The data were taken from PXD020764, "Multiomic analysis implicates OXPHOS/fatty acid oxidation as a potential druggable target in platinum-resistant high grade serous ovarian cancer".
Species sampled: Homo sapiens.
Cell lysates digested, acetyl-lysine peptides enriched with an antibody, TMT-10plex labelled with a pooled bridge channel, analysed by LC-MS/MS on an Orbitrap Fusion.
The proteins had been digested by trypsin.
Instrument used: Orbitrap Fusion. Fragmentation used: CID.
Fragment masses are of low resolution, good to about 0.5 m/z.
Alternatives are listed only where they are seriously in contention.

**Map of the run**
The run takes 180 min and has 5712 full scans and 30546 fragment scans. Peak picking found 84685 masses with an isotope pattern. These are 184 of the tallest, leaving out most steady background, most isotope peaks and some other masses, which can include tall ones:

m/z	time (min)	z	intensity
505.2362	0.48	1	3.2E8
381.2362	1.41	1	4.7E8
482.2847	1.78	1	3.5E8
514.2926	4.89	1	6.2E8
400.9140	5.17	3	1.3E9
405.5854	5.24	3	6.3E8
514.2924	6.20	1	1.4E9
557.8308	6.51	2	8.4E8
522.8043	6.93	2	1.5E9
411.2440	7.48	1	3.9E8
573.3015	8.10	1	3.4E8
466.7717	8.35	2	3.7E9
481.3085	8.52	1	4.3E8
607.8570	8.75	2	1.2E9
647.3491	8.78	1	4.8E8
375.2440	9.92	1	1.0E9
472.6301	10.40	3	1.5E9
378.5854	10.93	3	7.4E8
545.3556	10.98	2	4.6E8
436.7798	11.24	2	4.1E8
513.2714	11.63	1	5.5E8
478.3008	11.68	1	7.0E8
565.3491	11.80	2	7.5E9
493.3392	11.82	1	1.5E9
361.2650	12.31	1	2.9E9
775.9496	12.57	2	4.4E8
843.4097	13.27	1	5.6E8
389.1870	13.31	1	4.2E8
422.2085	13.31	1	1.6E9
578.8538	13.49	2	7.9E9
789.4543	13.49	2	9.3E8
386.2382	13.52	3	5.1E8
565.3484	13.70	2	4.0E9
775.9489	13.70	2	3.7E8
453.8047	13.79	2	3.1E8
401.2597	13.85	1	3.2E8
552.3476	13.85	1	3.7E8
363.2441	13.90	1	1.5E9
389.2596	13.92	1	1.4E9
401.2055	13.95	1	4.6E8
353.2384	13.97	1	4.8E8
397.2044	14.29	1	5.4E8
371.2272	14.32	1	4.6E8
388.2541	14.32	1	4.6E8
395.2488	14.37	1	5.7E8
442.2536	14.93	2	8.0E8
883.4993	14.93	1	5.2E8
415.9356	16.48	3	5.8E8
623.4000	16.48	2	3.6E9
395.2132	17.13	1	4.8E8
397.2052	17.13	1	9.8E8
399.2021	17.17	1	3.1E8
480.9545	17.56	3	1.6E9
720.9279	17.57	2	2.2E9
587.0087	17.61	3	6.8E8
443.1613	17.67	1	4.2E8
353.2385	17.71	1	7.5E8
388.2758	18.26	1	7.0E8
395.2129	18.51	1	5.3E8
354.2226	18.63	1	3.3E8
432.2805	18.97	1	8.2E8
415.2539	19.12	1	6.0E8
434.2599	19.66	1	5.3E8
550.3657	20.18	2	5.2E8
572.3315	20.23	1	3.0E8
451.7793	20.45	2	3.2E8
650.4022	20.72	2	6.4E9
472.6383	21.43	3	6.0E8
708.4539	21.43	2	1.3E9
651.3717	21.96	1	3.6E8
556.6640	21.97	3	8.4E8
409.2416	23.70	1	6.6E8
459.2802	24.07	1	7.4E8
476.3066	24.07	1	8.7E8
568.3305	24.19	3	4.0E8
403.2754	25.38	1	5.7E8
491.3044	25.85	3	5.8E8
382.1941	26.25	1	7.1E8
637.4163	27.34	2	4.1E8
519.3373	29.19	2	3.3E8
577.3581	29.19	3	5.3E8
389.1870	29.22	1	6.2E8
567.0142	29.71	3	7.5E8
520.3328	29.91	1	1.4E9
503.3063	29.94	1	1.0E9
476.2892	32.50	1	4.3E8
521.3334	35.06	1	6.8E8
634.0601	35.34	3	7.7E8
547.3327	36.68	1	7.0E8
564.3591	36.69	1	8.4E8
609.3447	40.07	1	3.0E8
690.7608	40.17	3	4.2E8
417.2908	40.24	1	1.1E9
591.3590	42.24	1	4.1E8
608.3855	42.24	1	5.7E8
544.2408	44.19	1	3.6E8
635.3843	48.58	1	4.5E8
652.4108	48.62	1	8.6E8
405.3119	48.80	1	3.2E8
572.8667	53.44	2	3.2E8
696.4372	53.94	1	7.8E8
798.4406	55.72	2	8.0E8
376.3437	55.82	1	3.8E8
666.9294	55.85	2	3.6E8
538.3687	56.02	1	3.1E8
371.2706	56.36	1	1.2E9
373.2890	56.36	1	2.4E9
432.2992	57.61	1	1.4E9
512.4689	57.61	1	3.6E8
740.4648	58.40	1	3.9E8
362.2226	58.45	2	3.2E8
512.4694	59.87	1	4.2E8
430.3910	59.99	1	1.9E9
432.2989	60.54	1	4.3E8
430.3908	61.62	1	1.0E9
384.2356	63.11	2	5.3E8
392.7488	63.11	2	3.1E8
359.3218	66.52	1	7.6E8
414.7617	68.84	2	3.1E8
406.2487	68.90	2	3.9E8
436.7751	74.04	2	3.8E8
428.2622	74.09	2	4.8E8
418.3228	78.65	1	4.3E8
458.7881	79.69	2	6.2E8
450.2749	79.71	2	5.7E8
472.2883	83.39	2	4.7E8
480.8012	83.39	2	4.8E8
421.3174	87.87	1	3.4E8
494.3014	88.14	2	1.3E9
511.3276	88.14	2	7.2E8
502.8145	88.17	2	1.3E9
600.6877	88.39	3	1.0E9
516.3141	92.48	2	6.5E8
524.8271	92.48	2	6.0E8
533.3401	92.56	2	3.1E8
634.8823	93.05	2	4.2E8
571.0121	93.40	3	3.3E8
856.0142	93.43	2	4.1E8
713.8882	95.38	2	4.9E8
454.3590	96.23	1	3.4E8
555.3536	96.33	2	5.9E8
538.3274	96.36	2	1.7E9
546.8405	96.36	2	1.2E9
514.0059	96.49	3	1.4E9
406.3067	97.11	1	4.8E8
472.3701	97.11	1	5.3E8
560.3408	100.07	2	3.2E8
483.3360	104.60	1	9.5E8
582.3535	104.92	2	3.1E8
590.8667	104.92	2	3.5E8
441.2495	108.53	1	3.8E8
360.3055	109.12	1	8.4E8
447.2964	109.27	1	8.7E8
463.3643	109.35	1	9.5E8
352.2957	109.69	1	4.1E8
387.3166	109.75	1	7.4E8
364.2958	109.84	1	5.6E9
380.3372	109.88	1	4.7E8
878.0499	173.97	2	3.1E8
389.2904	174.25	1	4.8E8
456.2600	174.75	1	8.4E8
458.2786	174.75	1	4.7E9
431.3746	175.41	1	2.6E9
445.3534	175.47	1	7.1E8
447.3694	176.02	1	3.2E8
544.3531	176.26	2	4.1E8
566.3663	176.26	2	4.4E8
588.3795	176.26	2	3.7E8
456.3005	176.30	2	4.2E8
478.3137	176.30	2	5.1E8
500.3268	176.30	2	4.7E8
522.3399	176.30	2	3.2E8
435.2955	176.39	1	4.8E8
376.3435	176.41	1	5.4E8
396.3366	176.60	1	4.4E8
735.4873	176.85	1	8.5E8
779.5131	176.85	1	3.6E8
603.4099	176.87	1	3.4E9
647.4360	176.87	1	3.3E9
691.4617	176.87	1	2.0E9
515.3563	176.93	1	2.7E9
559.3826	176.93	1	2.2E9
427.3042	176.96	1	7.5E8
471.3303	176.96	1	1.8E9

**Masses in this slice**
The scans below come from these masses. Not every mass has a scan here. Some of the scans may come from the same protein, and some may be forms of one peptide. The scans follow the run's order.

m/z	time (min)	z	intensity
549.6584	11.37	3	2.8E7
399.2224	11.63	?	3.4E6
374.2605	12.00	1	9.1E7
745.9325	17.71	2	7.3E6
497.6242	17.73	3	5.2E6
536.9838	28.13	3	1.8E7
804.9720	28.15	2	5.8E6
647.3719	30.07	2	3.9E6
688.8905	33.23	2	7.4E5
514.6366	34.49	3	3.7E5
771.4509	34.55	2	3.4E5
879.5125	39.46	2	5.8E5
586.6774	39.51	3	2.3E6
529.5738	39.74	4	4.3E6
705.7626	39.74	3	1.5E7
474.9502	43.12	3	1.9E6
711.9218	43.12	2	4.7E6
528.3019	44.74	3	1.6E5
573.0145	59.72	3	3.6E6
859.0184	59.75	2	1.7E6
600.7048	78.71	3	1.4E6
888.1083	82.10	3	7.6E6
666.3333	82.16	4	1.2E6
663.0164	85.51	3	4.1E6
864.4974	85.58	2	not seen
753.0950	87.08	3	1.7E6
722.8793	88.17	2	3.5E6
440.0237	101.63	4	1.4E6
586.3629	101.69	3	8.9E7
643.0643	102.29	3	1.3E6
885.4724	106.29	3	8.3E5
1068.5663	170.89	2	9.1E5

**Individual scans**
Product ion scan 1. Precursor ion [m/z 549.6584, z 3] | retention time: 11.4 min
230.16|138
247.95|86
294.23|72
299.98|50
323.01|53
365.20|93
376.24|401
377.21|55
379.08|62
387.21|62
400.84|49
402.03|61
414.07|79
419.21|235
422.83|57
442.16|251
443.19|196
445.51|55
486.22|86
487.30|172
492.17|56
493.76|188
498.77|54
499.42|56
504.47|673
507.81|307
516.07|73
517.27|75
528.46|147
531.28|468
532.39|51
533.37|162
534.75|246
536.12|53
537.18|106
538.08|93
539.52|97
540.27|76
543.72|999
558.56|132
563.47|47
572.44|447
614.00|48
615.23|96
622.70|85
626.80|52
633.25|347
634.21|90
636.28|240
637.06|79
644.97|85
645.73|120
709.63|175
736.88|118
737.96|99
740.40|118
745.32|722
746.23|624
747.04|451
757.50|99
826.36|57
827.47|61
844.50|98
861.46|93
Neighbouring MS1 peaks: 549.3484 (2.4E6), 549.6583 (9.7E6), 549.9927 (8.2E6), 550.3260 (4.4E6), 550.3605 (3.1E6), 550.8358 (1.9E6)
Best match: [TMT6plex]-RNSGLSK[Acetyl]EQK[TMT6plex] (confident, 99%)
Peaks accounted for: 543.72 = prec-H2O+++ | 504.47 = y2 | 531.28 = y7++ | 572.44 = b8++ | 376.24 = y1 | 633.25 = y3 | 507.81 = b7++ | 636.28 = b9++ | 487.30 = y2-NH3 | 757.50 = b5 | 844.50 = b6 | 634.21 = y3 isotope | 486.22 = y2-H2O | 294.23 = b3++ | 827.47 = b6-NH3 | 422.83 = b6++ | 377.21 = y1 isotope

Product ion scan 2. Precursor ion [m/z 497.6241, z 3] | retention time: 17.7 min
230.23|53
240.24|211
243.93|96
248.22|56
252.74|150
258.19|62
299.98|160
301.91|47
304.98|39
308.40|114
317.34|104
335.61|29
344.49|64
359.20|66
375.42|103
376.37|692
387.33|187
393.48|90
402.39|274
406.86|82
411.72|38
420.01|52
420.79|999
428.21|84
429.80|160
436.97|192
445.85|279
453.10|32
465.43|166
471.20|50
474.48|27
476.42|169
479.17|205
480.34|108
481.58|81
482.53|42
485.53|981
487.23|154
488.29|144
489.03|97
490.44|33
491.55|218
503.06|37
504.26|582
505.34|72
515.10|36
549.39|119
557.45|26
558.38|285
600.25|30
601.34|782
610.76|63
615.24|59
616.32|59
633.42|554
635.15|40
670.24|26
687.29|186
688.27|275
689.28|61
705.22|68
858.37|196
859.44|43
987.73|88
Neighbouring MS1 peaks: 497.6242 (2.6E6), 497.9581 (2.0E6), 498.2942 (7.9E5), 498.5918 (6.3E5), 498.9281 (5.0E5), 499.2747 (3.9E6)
Against scan 1, the neutral mass is about 156.10 Da lighter. Shared peaks include that scan's y1, y2 and y3. Moved by the same mass, divided by the ion's charge: that scan's b5 to 601.34 (b4 here), b6 to 688.27 (b5 here), b7++ to 429.80 (b6++ here), b9++ to 558.38 (b8++ here).
Best match: [TMT6plex]-NSGLSK[Acetyl]EQK[TMT6plex] (confident, 99%)
Peaks accounted for: 420.79 = b6-H2O++ | 485.53 = b7-H2O++ | 601.34 = b4 | 376.37 = y1 | 504.26 = y2 | 633.42 = y3 | 558.38 = b8++ | 445.85 = y5++ | 688.27 = b5 | 402.39 = y4++ | 858.37 = b6 | 436.97 = y5-H2O++ | 429.80 = b6++ | 487.23 = y2-NH3 | 252.74 = y2++ | 549.39 = b8-H2O++ | 317.34 = y3++ | 505.34 = y2 isotope | 359.20 = y1-NH3 | 689.28 = b5 isotope | 616.32 = y3-NH3 | 471.20 = b3-NH3 | 859.44 = b6 isotope

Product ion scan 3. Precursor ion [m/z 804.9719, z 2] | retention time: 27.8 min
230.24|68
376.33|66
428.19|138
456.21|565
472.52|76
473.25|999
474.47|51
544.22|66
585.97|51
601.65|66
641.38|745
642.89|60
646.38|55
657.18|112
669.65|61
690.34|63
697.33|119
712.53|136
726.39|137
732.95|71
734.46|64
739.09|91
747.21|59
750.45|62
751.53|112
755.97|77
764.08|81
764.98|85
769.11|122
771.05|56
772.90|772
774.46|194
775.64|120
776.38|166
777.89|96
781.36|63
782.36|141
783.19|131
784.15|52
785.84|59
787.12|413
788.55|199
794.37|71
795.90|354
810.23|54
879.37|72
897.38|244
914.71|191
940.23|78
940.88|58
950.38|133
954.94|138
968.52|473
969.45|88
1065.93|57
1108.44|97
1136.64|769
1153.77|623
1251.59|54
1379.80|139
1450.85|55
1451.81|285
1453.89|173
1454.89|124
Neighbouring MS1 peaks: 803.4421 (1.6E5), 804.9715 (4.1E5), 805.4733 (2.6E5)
Best match: [TMT6plex]-PEPSK[Acetyl]SAPAPK[TMT6plex] (confident, 99%)
Peaks accounted for: 473.25 = y2 | 1136.64 = b9 | 641.38 = y4 | 1153.77 = y9 | 456.21 = b2 | 968.52 = b7 | 795.90 = prec-H2O++ | 897.38 = b6 | 782.36 = y6-NH3 or a5 | 428.19 = a2 | 712.53 = y5 | 950.38 = b7-H2O | 879.37 = b6-H2O | 376.33 = y1 | 544.22 = y3 | 781.36 = y6-H2O

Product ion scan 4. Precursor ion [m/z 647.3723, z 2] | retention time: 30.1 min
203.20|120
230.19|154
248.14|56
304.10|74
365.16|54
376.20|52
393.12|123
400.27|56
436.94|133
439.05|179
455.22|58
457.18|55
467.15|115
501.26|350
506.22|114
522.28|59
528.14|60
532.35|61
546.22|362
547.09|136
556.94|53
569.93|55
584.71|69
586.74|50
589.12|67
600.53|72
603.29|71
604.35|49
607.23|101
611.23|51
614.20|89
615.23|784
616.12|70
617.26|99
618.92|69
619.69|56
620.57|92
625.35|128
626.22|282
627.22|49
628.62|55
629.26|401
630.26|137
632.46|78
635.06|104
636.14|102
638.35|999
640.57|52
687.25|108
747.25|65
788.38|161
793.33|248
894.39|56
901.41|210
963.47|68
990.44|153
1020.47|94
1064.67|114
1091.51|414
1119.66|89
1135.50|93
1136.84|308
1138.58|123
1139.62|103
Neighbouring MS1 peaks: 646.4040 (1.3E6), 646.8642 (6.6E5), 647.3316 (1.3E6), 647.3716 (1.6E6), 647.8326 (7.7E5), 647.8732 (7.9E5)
Best match: [TMT6plex]-YLTGEK[Acetyl]GVR (confident, 99%)
Peaks accounted for: 638.35 = prec-H2O++ | 1091.51 = a8 | 501.26 = y4 | 793.33 = b5 | 901.41 = y8 | 788.38 = y7 | 630.26 = y5 | 393.12 = b1 | 506.22 = b2 | 687.25 = y6 | 607.23 = b3 | 1020.47 = b7 | 1119.66 = b8 | 963.47 = b6 | 589.12 = b3-H2O | 365.16 = a1

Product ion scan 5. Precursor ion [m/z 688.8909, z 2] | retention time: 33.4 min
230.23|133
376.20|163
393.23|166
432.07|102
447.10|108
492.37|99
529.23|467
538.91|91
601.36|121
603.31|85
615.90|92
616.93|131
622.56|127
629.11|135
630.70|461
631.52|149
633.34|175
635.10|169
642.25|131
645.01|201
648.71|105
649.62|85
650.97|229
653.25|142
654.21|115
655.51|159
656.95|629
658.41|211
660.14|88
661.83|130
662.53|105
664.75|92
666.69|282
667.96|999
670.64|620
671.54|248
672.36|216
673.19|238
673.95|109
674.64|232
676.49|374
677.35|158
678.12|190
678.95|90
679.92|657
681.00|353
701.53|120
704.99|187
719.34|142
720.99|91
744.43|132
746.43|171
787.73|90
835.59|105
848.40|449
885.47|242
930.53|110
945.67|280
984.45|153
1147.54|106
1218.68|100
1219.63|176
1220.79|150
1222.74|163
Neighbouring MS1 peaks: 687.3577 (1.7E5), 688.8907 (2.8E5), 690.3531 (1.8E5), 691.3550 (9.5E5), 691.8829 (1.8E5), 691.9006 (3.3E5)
Best match: [TMT6plex]-YVGK[Acetyl]EPSGLR (confident, 99%)
Peaks accounted for: 679.92 = prec-H2O++ | 529.23 = y5 | 848.40 = b5 | 945.67 = b6 | 885.47 = y8 | 658.41 = y6 | 393.23 = b1 | 984.45 = y9 | 719.34 = b4 | 701.53 = b4-H2O | 432.07 = y4 | 492.37 = b2

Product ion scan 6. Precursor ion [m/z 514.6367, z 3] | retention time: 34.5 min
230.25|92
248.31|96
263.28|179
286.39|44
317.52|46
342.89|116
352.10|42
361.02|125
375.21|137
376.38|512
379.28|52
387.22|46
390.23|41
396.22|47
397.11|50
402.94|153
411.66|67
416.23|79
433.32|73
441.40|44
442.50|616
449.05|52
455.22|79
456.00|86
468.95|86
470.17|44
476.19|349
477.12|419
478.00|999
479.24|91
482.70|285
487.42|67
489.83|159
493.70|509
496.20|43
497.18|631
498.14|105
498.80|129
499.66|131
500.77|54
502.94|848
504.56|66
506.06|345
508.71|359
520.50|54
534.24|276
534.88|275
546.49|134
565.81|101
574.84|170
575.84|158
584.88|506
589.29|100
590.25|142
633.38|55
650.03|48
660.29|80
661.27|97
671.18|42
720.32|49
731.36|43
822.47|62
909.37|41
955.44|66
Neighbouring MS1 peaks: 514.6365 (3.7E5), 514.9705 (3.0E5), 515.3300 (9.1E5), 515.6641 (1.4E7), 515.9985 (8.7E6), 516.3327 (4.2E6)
Best match: [TMT6plex]-YSGLTASSK[Acetyl]K[TMT6plex] (confident, 99%)
Peaks accounted for: 376.38 = y1 or b5++ | 508.71 = prec-H2O+++ | 489.83 = b8-H2O++ | 402.94 = b6-H2O++ | 546.49 = y2 | 498.80 = b8++ | 361.02 = y4++ | 455.22 = b7++ | 822.47 = b6 | 633.38 = y3 | 720.32 = y4 | 396.22 = y5++ | 909.37 = b7

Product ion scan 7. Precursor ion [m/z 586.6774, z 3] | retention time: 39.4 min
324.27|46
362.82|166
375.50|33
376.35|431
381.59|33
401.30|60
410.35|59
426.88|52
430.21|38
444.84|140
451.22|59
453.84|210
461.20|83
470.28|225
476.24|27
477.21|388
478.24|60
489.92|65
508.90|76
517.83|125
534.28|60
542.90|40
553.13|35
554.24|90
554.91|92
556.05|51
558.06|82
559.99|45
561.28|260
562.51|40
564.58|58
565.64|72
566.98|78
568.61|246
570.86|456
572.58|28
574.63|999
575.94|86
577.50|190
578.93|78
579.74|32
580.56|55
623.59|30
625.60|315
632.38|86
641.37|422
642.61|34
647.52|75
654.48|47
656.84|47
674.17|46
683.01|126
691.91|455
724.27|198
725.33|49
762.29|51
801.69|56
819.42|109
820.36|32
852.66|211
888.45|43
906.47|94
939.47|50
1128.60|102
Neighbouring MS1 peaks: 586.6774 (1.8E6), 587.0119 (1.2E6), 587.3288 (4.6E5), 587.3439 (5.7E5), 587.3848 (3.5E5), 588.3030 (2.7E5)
Best match: [TMT6plex]-GPGLAVQSGDK[Acetyl]TK[TMT6plex] (confident, 99%)
Peaks accounted for: 691.91 = b12++ | 376.35 = y1 | 641.37 = b11++ | 477.21 = y2 | 625.60 = b5 | 470.28 = b8++ | 852.66 = b7 | 453.84 = y6++ | 724.27 = b6 | 362.82 = b6++ | 444.84 = y6-H2O++ | 683.01 = b12-H2O++ | 517.83 = y7++ | 819.42 = y5 | 906.47 = y6 | 554.24 = b4 | 632.38 = b11-H2O++ | 461.20 = b8-H2O++ | 647.52 = y3 | 478.24 = y2 isotope | 426.88 = b7++ | 762.29 = y4 | 939.47 = b8 | 725.33 = b6 isotope | 820.36 = y5 isotope

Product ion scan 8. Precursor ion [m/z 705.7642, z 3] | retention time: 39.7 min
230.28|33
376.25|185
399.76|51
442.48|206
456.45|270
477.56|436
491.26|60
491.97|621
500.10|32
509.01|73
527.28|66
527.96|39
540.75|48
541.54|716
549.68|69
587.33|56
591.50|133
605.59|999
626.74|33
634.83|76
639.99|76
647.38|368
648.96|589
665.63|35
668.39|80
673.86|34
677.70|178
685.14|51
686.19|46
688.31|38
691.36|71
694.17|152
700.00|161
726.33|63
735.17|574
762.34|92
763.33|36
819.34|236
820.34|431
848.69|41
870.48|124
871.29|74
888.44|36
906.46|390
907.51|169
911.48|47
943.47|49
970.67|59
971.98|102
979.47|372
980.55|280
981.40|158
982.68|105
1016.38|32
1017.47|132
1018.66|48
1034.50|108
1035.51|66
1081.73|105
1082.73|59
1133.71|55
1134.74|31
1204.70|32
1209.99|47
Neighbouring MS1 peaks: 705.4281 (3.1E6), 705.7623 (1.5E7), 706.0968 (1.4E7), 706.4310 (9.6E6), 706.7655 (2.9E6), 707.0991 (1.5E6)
Against scan 7, this peptide measures about 357.26 Da heavier. Shared peaks include that scan's y1, y3, y4, y5 and y6. Shifted by that mass, divided by the ion's charge: that scan's b4 to 911.48 (b5 here), b5 to 982.68 (b6 here), b6 to 1081.73 (b7 here), b6++ to 541.54 (b7++ here), b7++ to 605.59 (b8++ here).
Best match: [TMT6plex]-K[TMT6plex]GPGLAVQSGDK[Acetyl]TK[TMT6plex] (confident, 99%)
Peaks accounted for: 605.59 = b8++ | 541.54 = b7++ | 491.97 = b6++ | 648.96 = b9++ | 735.17 = b11++ | 820.34 = b12++ | 906.46 = y6 | 647.38 = y3 | 456.45 = b5++ | 819.34 = y5 | 376.25 = y1 | 677.70 = b10++ | 907.51 = y6 isotope | 700.00 = prec-H2O+++ | 1017.47 = y7-NH3 | 870.48 = b13++ | 1034.50 = y7 | 982.68 = b6 | 1081.73 = b7 | 762.34 = y4 | 668.39 = b10-H2O++ | 1035.51 = y7 isotope | 1082.73 = b7 isotope | 587.33 = b1 | 1133.71 = y8 | 399.76 = b4++ | 1018.66 = y7-NH3 isotope | 911.48 = b5 | 763.33 = y4 isotope | 888.44 = y6-H2O | 1204.70 = y9 | 1134.74 = y8 isotope

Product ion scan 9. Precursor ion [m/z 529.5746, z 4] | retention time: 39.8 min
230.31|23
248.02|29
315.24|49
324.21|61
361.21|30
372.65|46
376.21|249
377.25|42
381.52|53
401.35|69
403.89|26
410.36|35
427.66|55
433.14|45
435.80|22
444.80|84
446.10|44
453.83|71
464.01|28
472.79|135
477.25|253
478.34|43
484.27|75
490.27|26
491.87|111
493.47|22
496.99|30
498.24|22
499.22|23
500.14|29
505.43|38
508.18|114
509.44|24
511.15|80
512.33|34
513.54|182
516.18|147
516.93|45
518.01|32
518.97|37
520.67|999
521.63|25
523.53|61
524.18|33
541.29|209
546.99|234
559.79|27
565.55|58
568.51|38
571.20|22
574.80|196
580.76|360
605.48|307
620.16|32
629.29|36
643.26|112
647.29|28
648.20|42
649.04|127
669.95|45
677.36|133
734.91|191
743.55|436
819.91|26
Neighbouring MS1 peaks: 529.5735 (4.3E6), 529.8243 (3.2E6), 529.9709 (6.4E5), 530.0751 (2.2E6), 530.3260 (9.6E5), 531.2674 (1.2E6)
Same neutral mass as scan 8, at another charge and at about the same time. The peaks in common include that scan's b6++, b8++, b9++, b10++, b11++, y1 and y3.
Best match: [TMT6plex]-K[TMT6plex]GPGLAVQSGDK[Acetyl]TK[TMT6plex] (confident, 99%)
Peaks accounted for: 580.76 = b13+++ | 605.48 = b8++ | 477.25 = y2 | 376.21 = y1 | 734.91 = b11++ | 677.36 = b10++ | 649.04 = b9++ | 491.87 = b6++ | 478.34 = y2 isotope | 377.25 = y1 isotope | 647.29 = y3

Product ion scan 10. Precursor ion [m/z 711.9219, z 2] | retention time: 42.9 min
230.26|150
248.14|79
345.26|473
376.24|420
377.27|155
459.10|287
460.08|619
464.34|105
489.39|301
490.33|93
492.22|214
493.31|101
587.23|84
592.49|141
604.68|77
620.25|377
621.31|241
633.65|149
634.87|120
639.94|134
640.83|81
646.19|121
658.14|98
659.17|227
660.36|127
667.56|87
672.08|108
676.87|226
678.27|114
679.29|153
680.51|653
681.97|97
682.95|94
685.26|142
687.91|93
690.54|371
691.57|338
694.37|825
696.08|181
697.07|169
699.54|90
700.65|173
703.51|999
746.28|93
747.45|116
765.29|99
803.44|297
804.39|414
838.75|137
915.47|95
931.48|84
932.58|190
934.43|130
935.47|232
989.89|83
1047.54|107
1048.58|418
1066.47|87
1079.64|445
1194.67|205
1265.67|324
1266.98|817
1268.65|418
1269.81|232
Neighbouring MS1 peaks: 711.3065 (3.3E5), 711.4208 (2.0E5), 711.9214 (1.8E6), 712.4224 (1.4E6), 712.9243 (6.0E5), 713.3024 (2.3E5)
Best match: [TMT6plex]-DFQGSK[Acetyl]LK[TMT6plex] (confident, 99%)
Peaks accounted for: 345.26 = b1 | 376.24 = y1 | 620.25 = b3 | 489.39 = y2 | 803.44 = y5 | 659.17 = y3 or b4-H2O | 492.22 = b2 | 934.43 = b6 | 1047.54 = b7 | 464.34 = a2 | 490.33 = y2 isotope | 746.28 = b5-H2O or y4 | 931.48 = y6

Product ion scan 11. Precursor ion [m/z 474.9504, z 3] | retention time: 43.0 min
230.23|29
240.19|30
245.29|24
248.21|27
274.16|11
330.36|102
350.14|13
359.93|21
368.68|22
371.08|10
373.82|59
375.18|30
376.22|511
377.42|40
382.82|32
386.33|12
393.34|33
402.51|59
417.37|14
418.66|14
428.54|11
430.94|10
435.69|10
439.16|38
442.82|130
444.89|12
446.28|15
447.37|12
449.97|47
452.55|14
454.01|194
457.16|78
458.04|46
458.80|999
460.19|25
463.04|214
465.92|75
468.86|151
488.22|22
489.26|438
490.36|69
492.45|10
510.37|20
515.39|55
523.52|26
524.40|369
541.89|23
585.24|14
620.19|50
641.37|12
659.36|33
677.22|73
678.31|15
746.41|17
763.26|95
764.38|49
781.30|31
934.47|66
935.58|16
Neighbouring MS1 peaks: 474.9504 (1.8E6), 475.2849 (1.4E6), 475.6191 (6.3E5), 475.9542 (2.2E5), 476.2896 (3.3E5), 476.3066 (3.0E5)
Same neutral mass as scan 10, in a different charge state and at about the same time. Shared peaks include scan 10's b3, b6, y1 and y2.
Best match: [TMT6plex]-DFQGSK[Acetyl]LK[TMT6plex] (confident, 99%)
Peaks accounted for: 458.80 = b6-H2O++ | 376.22 = y1 | 489.26 = y2 | 524.40 = b7++ | 468.86 = prec-H2O+++ | 330.36 = y3++ or b4-H2O++ | 677.22 = b4 | 490.36 = y2 isotope | 934.47 = b6 | 620.19 = b3 | 377.42 = y1 isotope | 659.36 = y3 | 746.41 = y4 | 935.58 = b6 isotope | 678.31 = b4 isotope

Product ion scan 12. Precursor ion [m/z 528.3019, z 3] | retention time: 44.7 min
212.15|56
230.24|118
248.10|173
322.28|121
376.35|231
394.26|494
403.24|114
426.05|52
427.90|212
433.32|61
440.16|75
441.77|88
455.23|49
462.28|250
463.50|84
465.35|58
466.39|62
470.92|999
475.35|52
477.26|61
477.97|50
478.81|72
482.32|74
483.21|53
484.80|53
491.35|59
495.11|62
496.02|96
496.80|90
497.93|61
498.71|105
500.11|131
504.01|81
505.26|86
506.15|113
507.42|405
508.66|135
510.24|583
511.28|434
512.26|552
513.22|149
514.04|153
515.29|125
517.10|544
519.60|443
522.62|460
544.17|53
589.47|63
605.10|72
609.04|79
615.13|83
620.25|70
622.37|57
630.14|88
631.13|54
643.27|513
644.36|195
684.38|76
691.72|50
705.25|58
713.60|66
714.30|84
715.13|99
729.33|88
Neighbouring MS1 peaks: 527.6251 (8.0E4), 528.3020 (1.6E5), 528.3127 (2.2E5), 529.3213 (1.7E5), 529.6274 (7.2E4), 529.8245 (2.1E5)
Best match: [TMT6plex]-IYHPNVDK[Acetyl]LGR (unlikely, 30%)
Peaks accounted for: 470.92 = y8++ | 643.27 = b3 | 522.62 = prec-H2O+++ | 427.90 = b5++ | 644.36 = b3 isotope | 515.29 = y4 | 322.28 = b3++ | 506.15 = b2 | 630.14 = y5 | 729.33 = y6 | 477.26 = b6++

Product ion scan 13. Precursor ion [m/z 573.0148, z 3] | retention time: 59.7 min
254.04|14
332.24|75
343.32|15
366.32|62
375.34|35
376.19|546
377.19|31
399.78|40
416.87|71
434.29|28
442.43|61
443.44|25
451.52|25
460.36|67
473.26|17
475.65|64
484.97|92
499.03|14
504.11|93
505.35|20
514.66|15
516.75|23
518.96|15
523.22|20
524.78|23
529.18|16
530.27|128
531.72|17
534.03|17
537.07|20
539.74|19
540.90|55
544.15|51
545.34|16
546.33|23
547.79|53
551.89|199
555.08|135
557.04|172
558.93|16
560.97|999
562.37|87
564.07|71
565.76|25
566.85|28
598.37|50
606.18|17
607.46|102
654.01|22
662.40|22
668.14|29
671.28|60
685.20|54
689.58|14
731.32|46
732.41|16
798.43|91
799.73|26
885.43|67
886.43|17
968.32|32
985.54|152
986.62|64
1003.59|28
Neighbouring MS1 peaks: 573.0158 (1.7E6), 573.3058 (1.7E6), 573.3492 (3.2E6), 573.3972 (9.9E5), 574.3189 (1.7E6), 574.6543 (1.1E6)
Best match: [TMT6plex]-INVELSTK[Acetyl]GQK[TMT6plex] (confident, 99%)
Peaks accounted for: 560.97 = y3 | 376.19 = y1 | 607.46 = b9++ | 504.11 = y2 | 484.97 = b7-H2O++ | 798.43 = b5 | 416.87 = y5++ | 460.36 = y6++ | 885.43 = b6 | 671.28 = b10++ | 685.20 = b4 | 731.32 = y4 | 399.78 = b5++ | 377.19 = y1 isotope | 516.75 = y7++ | 886.43 = b6 isotope | 732.41 = y4 isotope

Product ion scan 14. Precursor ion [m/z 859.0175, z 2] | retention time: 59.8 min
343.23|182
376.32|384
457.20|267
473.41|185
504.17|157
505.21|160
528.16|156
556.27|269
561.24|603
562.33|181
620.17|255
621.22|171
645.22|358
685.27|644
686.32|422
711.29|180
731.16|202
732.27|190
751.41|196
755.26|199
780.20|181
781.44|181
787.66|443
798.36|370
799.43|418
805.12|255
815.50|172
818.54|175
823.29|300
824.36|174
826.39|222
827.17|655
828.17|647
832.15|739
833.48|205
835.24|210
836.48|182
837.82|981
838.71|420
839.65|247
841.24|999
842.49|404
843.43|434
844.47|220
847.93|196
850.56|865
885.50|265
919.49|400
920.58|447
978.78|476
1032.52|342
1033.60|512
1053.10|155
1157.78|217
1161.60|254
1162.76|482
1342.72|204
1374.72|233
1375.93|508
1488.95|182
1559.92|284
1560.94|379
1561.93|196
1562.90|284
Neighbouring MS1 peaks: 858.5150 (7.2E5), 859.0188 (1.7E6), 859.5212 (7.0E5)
The same neutral mass as scan 13, in a different charge state and at about the same time. Shared peaks include scan 13's b4, b5, b6, y1, y2 and y3.
Best match: [TMT6plex]-INVELSTK[Acetyl]GQK[TMT6plex] (confident, 99%)
Peaks accounted for: 685.27 = b4 | 561.24 = y3 | 919.49 = y6 | 376.32 = y1 | 798.36 = b5 | 1032.52 = y7 | 556.27 = b3 | 457.20 = b2 | 885.50 = b6 | 1161.60 = y8 | 1374.72 = y10 | 343.23 = b1 | 562.33 = y3 isotope | 504.17 = y2 | 528.16 = a3

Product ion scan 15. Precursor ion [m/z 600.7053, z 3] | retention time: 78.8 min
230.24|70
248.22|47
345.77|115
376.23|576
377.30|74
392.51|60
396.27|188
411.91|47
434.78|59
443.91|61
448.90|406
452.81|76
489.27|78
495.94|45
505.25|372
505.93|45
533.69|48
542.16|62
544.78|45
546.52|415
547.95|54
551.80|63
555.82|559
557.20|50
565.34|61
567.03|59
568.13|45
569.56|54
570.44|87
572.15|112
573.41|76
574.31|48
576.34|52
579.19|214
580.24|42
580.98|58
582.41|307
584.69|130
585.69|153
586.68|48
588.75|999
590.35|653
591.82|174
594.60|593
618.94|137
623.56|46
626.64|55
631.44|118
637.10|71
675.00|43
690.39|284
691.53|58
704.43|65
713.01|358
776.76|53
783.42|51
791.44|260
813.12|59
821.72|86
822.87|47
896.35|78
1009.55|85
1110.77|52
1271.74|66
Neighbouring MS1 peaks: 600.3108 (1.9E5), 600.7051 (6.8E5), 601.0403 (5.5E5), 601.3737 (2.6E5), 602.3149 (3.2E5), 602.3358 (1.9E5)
Best match: [TMT6plex]-SALAPNLLTSGK[Acetyl]K[TMT6plex] (confident, 99%)
Peaks accounted for: 590.35 = b10-H2O++ | 594.60 = prec-H2O+++ | 376.23 = y1 | 555.82 = b9++ | 546.52 = y2 | 448.90 = b7++ | 505.25 = b8++ | 713.01 = b12++ | 690.39 = y4 | 791.44 = y5 | 396.27 = y5++ | 618.94 = b11-H2O++ | 345.77 = y4++ | 1009.55 = b8 | 452.81 = y6++ | 377.30 = y1 isotope | 691.53 = y4 isotope | 1110.77 = b9 | 783.42 = b6

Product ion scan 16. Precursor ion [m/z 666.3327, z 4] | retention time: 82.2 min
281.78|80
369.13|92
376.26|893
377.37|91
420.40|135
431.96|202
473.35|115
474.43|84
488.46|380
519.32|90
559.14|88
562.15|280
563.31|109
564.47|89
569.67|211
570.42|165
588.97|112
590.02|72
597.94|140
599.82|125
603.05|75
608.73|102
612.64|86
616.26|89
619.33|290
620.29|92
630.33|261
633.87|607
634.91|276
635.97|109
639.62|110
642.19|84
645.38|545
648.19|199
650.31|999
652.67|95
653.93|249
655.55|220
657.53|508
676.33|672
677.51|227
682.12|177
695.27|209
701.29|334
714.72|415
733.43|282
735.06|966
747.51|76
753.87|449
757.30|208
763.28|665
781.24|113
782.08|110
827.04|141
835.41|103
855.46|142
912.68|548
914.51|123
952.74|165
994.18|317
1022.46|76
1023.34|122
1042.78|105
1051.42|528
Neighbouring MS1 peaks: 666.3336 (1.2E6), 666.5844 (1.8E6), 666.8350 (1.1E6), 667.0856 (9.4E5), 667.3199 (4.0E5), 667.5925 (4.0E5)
Best match: [TMT6plex]-HYGFQLYQSDPSGNYGGWK[TMT6plex] (confident, 99%)
Peaks accounted for: 735.06 = b10++ | 376.26 = y1 | 676.33 = y4 | 763.28 = y12++ | 633.87 = b8++ | 912.68 = b14++ | 1051.42 = b17++ | 488.46 = b6++ | 994.18 = b15++ | 619.33 = y3 | 562.15 = y2 | 655.55 = y10++ | 431.96 = b5++ | 855.46 = b13++ | 827.04 = b12++ | 597.94 = y9++ | 420.40 = y5++ | 563.31 = y2 isotope | 620.29 = y3 isotope | 377.37 = y1 isotope | 281.78 = y2++ | 1022.46 = b16++

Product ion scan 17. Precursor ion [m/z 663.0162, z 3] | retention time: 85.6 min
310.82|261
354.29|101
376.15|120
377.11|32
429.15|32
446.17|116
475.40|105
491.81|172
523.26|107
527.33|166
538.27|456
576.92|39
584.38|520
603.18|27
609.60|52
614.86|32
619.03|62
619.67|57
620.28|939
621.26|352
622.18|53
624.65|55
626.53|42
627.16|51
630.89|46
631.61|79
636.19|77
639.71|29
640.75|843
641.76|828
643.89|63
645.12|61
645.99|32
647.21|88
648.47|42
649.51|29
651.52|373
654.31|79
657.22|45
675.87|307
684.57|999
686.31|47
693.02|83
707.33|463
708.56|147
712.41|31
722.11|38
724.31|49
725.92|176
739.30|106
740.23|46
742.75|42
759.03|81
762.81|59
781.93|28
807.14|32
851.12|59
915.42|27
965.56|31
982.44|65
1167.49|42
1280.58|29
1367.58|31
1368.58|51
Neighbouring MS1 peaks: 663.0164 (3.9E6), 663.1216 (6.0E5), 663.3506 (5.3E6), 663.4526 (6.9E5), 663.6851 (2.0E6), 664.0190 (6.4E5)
Best match: not identified

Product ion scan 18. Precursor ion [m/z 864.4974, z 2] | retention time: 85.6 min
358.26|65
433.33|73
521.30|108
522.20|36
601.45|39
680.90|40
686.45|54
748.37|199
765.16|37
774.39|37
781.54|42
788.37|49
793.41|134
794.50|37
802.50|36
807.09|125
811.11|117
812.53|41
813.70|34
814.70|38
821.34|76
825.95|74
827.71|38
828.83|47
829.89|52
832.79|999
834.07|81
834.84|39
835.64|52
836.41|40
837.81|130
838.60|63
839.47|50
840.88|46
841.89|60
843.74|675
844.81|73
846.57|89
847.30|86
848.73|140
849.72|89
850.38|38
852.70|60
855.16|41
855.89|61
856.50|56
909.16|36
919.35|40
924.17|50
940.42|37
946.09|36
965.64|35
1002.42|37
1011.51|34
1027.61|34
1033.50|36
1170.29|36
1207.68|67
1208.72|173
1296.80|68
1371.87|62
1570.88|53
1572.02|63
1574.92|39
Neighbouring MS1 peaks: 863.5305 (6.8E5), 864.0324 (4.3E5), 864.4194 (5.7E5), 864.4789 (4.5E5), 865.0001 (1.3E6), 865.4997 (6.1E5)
Best match: [TMT6plex]-QYPK[Acetyl]FNFVGK[TMT6plex] (probable, 90%)
Peaks accounted for: 793.41 = y5 | 521.30 = b2 | 433.33 = y2 | 1207.68 = y8 | 788.37 = b4 | 601.45 = b3-NH3 | 794.50 = y5 isotope | 522.20 = b2 isotope

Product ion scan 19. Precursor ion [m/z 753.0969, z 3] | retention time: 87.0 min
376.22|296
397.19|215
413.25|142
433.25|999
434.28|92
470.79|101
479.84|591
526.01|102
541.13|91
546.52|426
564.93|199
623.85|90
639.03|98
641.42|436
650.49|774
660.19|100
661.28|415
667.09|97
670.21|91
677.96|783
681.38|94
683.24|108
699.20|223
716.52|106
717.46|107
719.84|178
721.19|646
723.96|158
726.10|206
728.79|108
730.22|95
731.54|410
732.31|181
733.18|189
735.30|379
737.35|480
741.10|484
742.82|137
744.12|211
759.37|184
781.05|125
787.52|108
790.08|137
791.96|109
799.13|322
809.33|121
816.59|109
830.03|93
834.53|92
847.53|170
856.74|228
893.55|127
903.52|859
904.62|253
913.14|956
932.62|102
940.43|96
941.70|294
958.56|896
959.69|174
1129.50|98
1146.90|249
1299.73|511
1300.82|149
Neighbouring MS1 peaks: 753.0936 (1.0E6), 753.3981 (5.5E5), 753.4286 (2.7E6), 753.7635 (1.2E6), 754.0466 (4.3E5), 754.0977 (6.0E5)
Best match: [TMT6plex]-LESTVGSPEK[Acetyl]PLSDLGK[TMT6plex] (confident, 99%)
Peaks accounted for: 433.25 = y2 | 913.14 = b15++ | 958.56 = y7 | 903.52 = b7 | 677.96 = y10++ | 650.49 = b10++ | 721.19 = y11++ | 479.84 = y7++ | 1299.73 = b10 | 641.42 = b10-H2O++ | 546.52 = y3 | 661.28 = y4 | 799.13 = b13++ | 376.22 = y1 | 941.70 = b16++ | 904.62 = b7 isotope | 856.74 = b14++ | 699.20 = b11++ | 564.93 = y8++ | 759.37 = b5 | 959.69 = y7 isotope | 847.53 = b14-H2O++ | 1300.82 = b10 isotope | 790.08 = b13-H2O++ | 893.55 = y15++ | 816.59 = b6 | 932.62 = b16-H2O++ | 1129.50 = b9 | 434.28 = y2 isotope

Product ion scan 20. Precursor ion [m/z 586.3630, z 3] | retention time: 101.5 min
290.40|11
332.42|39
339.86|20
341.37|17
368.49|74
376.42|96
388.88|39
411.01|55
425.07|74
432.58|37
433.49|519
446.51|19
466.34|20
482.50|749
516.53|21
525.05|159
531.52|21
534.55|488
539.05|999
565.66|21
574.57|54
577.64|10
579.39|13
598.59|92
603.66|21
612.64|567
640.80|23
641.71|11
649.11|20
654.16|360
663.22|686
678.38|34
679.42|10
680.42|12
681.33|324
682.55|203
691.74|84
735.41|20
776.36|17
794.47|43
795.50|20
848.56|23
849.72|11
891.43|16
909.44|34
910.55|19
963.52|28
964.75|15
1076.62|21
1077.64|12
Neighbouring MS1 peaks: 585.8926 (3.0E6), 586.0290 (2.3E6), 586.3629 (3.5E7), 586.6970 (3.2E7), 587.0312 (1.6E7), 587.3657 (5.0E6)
Best match: [TMT6plex]-VHLVGIDIFTGK[TMT6plex] (confident, 99%)
Peaks accounted for: 539.05 = b8++ | 482.50 = b7++ | 663.22 = b10++ | 612.64 = b9++ | 681.33 = y4 | 376.42 = y1 | 691.74 = b11++ | 794.47 = y5 | 678.38 = b4 | 909.44 = y6 | 963.52 = b7 | 848.56 = b6 | 1076.62 = b8 | 339.86 = b4++ | 795.50 = y5 isotope | 735.41 = b5 | 910.55 = y6 isotope | 579.39 = b3 | 1077.64 = b8 isotope | 849.72 = b6 isotope | 679.42 = b4 isotope

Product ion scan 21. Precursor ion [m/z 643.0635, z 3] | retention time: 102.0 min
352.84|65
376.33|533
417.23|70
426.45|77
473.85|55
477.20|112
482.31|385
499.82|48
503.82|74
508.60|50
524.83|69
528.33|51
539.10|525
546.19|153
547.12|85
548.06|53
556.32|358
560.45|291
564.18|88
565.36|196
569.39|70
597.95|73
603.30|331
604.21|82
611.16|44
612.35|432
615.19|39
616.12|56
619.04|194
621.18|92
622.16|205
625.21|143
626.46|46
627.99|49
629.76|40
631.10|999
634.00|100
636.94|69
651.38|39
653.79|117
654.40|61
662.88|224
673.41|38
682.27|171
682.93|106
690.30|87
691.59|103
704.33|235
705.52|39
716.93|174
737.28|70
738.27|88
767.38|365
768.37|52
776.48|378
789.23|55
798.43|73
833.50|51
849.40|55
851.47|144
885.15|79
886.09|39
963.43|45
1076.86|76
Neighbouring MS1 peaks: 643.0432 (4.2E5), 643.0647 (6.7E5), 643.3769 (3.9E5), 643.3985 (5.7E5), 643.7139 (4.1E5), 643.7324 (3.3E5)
Relative to scan 20, the neutral mass is about 170.10 Da heavier. The peaks in common include that scan's b7, b7++, b8++, b9++, b10++, b11++ and y1. Shifted by that mass: scan 20's y4 to 851.47 (y5 here).
Best match: [TMT6plex]-VHLVGIDIFTGK[Acetyl]K[TMT6plex] (confident, 99%)
Peaks accounted for: 376.33 = y1 | 539.10 = b8++ | 612.35 = b9++ | 482.31 = b7++ | 776.48 = b12++ | 767.38 = b12-H2O++ | 603.30 = y3 | 704.33 = y4 | 662.88 = b10++ | 682.27 = b11-H2O++ | 546.19 = y2 | 851.47 = y5 | 625.21 = y9++ | 653.79 = b10-H2O++ | 691.59 = b11++ | 604.21 = y3 isotope | 528.33 = y2-H2O | 833.50 = y5-H2O | 963.43 = b7 | 705.52 = y4 isotope

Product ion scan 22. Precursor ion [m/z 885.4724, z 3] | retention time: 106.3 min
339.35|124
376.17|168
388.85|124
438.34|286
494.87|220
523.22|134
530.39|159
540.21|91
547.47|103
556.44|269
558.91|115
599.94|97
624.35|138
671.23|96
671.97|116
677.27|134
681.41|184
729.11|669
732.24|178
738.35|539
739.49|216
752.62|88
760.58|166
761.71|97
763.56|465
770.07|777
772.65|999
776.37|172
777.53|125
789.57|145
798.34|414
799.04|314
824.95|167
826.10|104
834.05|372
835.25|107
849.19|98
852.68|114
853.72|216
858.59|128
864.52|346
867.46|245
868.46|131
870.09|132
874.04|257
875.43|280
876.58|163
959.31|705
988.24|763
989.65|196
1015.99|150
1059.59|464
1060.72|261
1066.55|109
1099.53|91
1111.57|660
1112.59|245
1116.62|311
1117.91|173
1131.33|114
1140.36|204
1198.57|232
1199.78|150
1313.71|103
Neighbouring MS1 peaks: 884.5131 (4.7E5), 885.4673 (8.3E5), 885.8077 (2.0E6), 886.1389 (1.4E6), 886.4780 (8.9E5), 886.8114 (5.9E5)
Best match: [TMT6plex]-YFHVVIAGPQDSPFEGGTFK[TMT6plex] (confident, 99%)
Peaks accounted for: 772.65 = b12++ | 770.07 = y12++ | 959.31 = b15++ | 729.11 = b11++ | 1111.57 = y8 | 738.35 = y5 | 763.56 = b12-H2O++ | 1059.59 = b7 | 798.34 = y13++ | 834.05 = y14++ | 1116.62 = b8 | 438.34 = b5++ | 875.43 = b5 | 556.44 = y8++ | 1060.72 = b7 isotope | 1112.59 = y8 isotope | 867.46 = y6 | 1198.57 = y9 | 494.87 = b6++ | 739.49 = y5 isotope | 1140.36 = b19++ | 989.65 = y17++ | 681.41 = y4 | 776.37 = b4 | 376.17 = y1 | 876.58 = b5 isotope | 530.39 = b7++ | 1015.99 = b17++ | 624.35 = y3 | 523.22 = y2 | 677.27 = b3 | 868.46 = y6 isotope | 339.35 = b3++ | 388.85 = b4++ | 558.91 = b8++ | 1066.55 = b18++ | 1313.71 = y10 | 599.94 = y9++ | 671.23 = b10++ | 540.21 = b2

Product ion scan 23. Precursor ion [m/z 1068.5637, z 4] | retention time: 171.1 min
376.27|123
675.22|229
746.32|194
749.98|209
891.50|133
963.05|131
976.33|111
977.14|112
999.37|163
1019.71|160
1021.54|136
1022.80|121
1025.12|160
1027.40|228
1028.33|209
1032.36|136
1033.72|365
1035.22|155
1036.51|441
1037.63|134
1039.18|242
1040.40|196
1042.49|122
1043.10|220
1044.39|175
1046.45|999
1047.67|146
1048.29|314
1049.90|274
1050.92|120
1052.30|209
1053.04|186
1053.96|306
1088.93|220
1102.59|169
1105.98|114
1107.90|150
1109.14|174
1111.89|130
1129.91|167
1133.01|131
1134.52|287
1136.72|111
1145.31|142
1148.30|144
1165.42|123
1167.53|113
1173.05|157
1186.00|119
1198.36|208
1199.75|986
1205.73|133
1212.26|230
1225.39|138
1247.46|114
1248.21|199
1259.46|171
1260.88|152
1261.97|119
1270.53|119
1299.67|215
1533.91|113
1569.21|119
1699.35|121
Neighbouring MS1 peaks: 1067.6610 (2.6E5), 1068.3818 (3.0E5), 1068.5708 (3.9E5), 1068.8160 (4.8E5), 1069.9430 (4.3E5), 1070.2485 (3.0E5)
Best match: [TMT6plex]-M[Oxidation]LVVLLQANRDPDAGIDEAQVEQDAQ[Deamidated]ALFQAGELK[TMT6plex] (unlikely, 30%) or [TMT6plex]-M[Oxidation]LVVLLQANRDPDAGIDEAQ[Deamidated]VEQDAQALFQAGELK[TMT6plex] (unlikely, 25%) or [TMT6plex]-M[Oxidation]LVVLLQANRDPDAGIDEAQVEQ[Deamidated]DAQALFQAGELK[TMT6plex] (unlikely, 25%)
Peaks accounted for (first sequence): 1199.75 = a9 or b31+++ | 1033.72 = b17++ | 1053.96 = y27+++ | 1134.52 = y8 | 675.22 = y4 | 749.98 = b11++ | 1198.36 = b20++ | 746.32 = y5 | 1025.12 = b17-H2O++ | 1021.54 = y7 | 1205.73 = y9 | 891.50 = b14++ | 376.27 = y1 | 1042.49 = b7 | 1699.35 = b29++ | 1569.21 = b27++ | 1247.46 = b21++ | 1533.91 = b26++ | 976.33 = b16++

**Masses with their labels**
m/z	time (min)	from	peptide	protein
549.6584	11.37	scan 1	[TMT6plex]-RNSGLSK[Acetyl]EQK[TMT6plex]	KAT7
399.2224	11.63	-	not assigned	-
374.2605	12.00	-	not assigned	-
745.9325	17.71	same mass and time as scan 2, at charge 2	[TMT6plex]-NSGLSK[Acetyl]EQK[TMT6plex]	KAT7
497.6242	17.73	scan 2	[TMT6plex]-NSGLSK[Acetyl]EQK[TMT6plex]	KAT7
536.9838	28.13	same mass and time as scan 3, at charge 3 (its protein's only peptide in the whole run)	[TMT6plex]-PEPSK[Acetyl]SAPAPK[TMT6plex]	H2BC15 (or a close relative) (rests on one peptide)
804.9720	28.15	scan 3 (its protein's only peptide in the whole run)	[TMT6plex]-PEPSK[Acetyl]SAPAPK[TMT6plex]	H2BC15 (or a close relative) (rests on one peptide)
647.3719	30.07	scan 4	[TMT6plex]-YLTGEK[Acetyl]GVR	EGLN1
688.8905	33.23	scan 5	[TMT6plex]-YVGK[Acetyl]EPSGLR	GLS
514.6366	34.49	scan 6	[TMT6plex]-YSGLTASSK[Acetyl]K[TMT6plex]	KIAA1143
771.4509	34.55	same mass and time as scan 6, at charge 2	[TMT6plex]-YSGLTASSK[Acetyl]K[TMT6plex]	KIAA1143
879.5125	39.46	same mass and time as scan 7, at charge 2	[TMT6plex]-GPGLAVQSGDK[Acetyl]TK[TMT6plex]	RBM14
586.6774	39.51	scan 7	[TMT6plex]-GPGLAVQSGDK[Acetyl]TK[TMT6plex]	RBM14
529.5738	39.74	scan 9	[TMT6plex]-K[TMT6plex]GPGLAVQSGDK[Acetyl]TK[TMT6plex]	RBM14
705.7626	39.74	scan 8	[TMT6plex]-K[TMT6plex]GPGLAVQSGDK[Acetyl]TK[TMT6plex]	RBM14
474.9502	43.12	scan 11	[TMT6plex]-DFQGSK[Acetyl]LK[TMT6plex]	EWSR1
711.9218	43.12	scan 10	[TMT6plex]-DFQGSK[Acetyl]LK[TMT6plex]	EWSR1
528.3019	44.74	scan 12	[TMT6plex]-IYHPNVDK[Acetyl]LGR (only a guess)	UBE2N, if the peptide is right
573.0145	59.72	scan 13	[TMT6plex]-INVELSTK[Acetyl]GQK[TMT6plex]	RBM14
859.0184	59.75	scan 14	[TMT6plex]-INVELSTK[Acetyl]GQK[TMT6plex]	RBM14
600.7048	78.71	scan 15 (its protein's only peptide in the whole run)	[TMT6plex]-SALAPNLLTSGK[Acetyl]K[TMT6plex]	POLR1G (rests on one peptide)
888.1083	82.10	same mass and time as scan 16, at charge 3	[TMT6plex]-HYGFQLYQSDPSGNYGGWK[TMT6plex]	PSMA4
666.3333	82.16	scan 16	[TMT6plex]-HYGFQLYQSDPSGNYGGWK[TMT6plex]	PSMA4
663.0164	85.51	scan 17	not assigned	-
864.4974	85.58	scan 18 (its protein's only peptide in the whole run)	[TMT6plex]-QYPK[Acetyl]FNFVGK[TMT6plex]	KHDRBS1 (or a close relative) (rests on one peptide)
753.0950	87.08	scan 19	[TMT6plex]-LESTVGSPEK[Acetyl]PLSDLGK[TMT6plex]	KAT8
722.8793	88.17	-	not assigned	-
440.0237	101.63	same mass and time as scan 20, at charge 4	[TMT6plex]-VHLVGIDIFTGK[TMT6plex]	EIF5A (or a close relative)
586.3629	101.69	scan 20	[TMT6plex]-VHLVGIDIFTGK[TMT6plex]	EIF5A (or a close relative)
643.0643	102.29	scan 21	[TMT6plex]-VHLVGIDIFTGK[Acetyl]K[TMT6plex]	EIF5A (or a close relative)
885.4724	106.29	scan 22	[TMT6plex]-YFHVVIAGPQDSPFEGGTFK[TMT6plex]	UBE2N
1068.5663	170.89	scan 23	[TMT6plex]-M[Oxidation]LVVLLQANRDPDAGIDEAQVEQDAQ[Deamidated]ALFQAGELK[TMT6plex] (only a guess)	ANXA5, if the peptide is right

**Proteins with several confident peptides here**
- Scans 1 and 2: 2 peptides of Histone acetyltransferase KAT7 (KAT7, O95251). These scans cover residues 271-280 of its 611 residues.
- Scans 7, 8, 9, 13 and 14: 3 peptides of RNA-binding protein 14 (RBM14, Q96PK6). These scans cover residues 142-166 of its 669 residues.
- Scans 20 and 21: 2 peptides of Eukaryotic translation initiation factor 5A-1 (EIF5A, P63241). These scans cover residues 56-68 of its 154 residues. Each could also come from a close relative.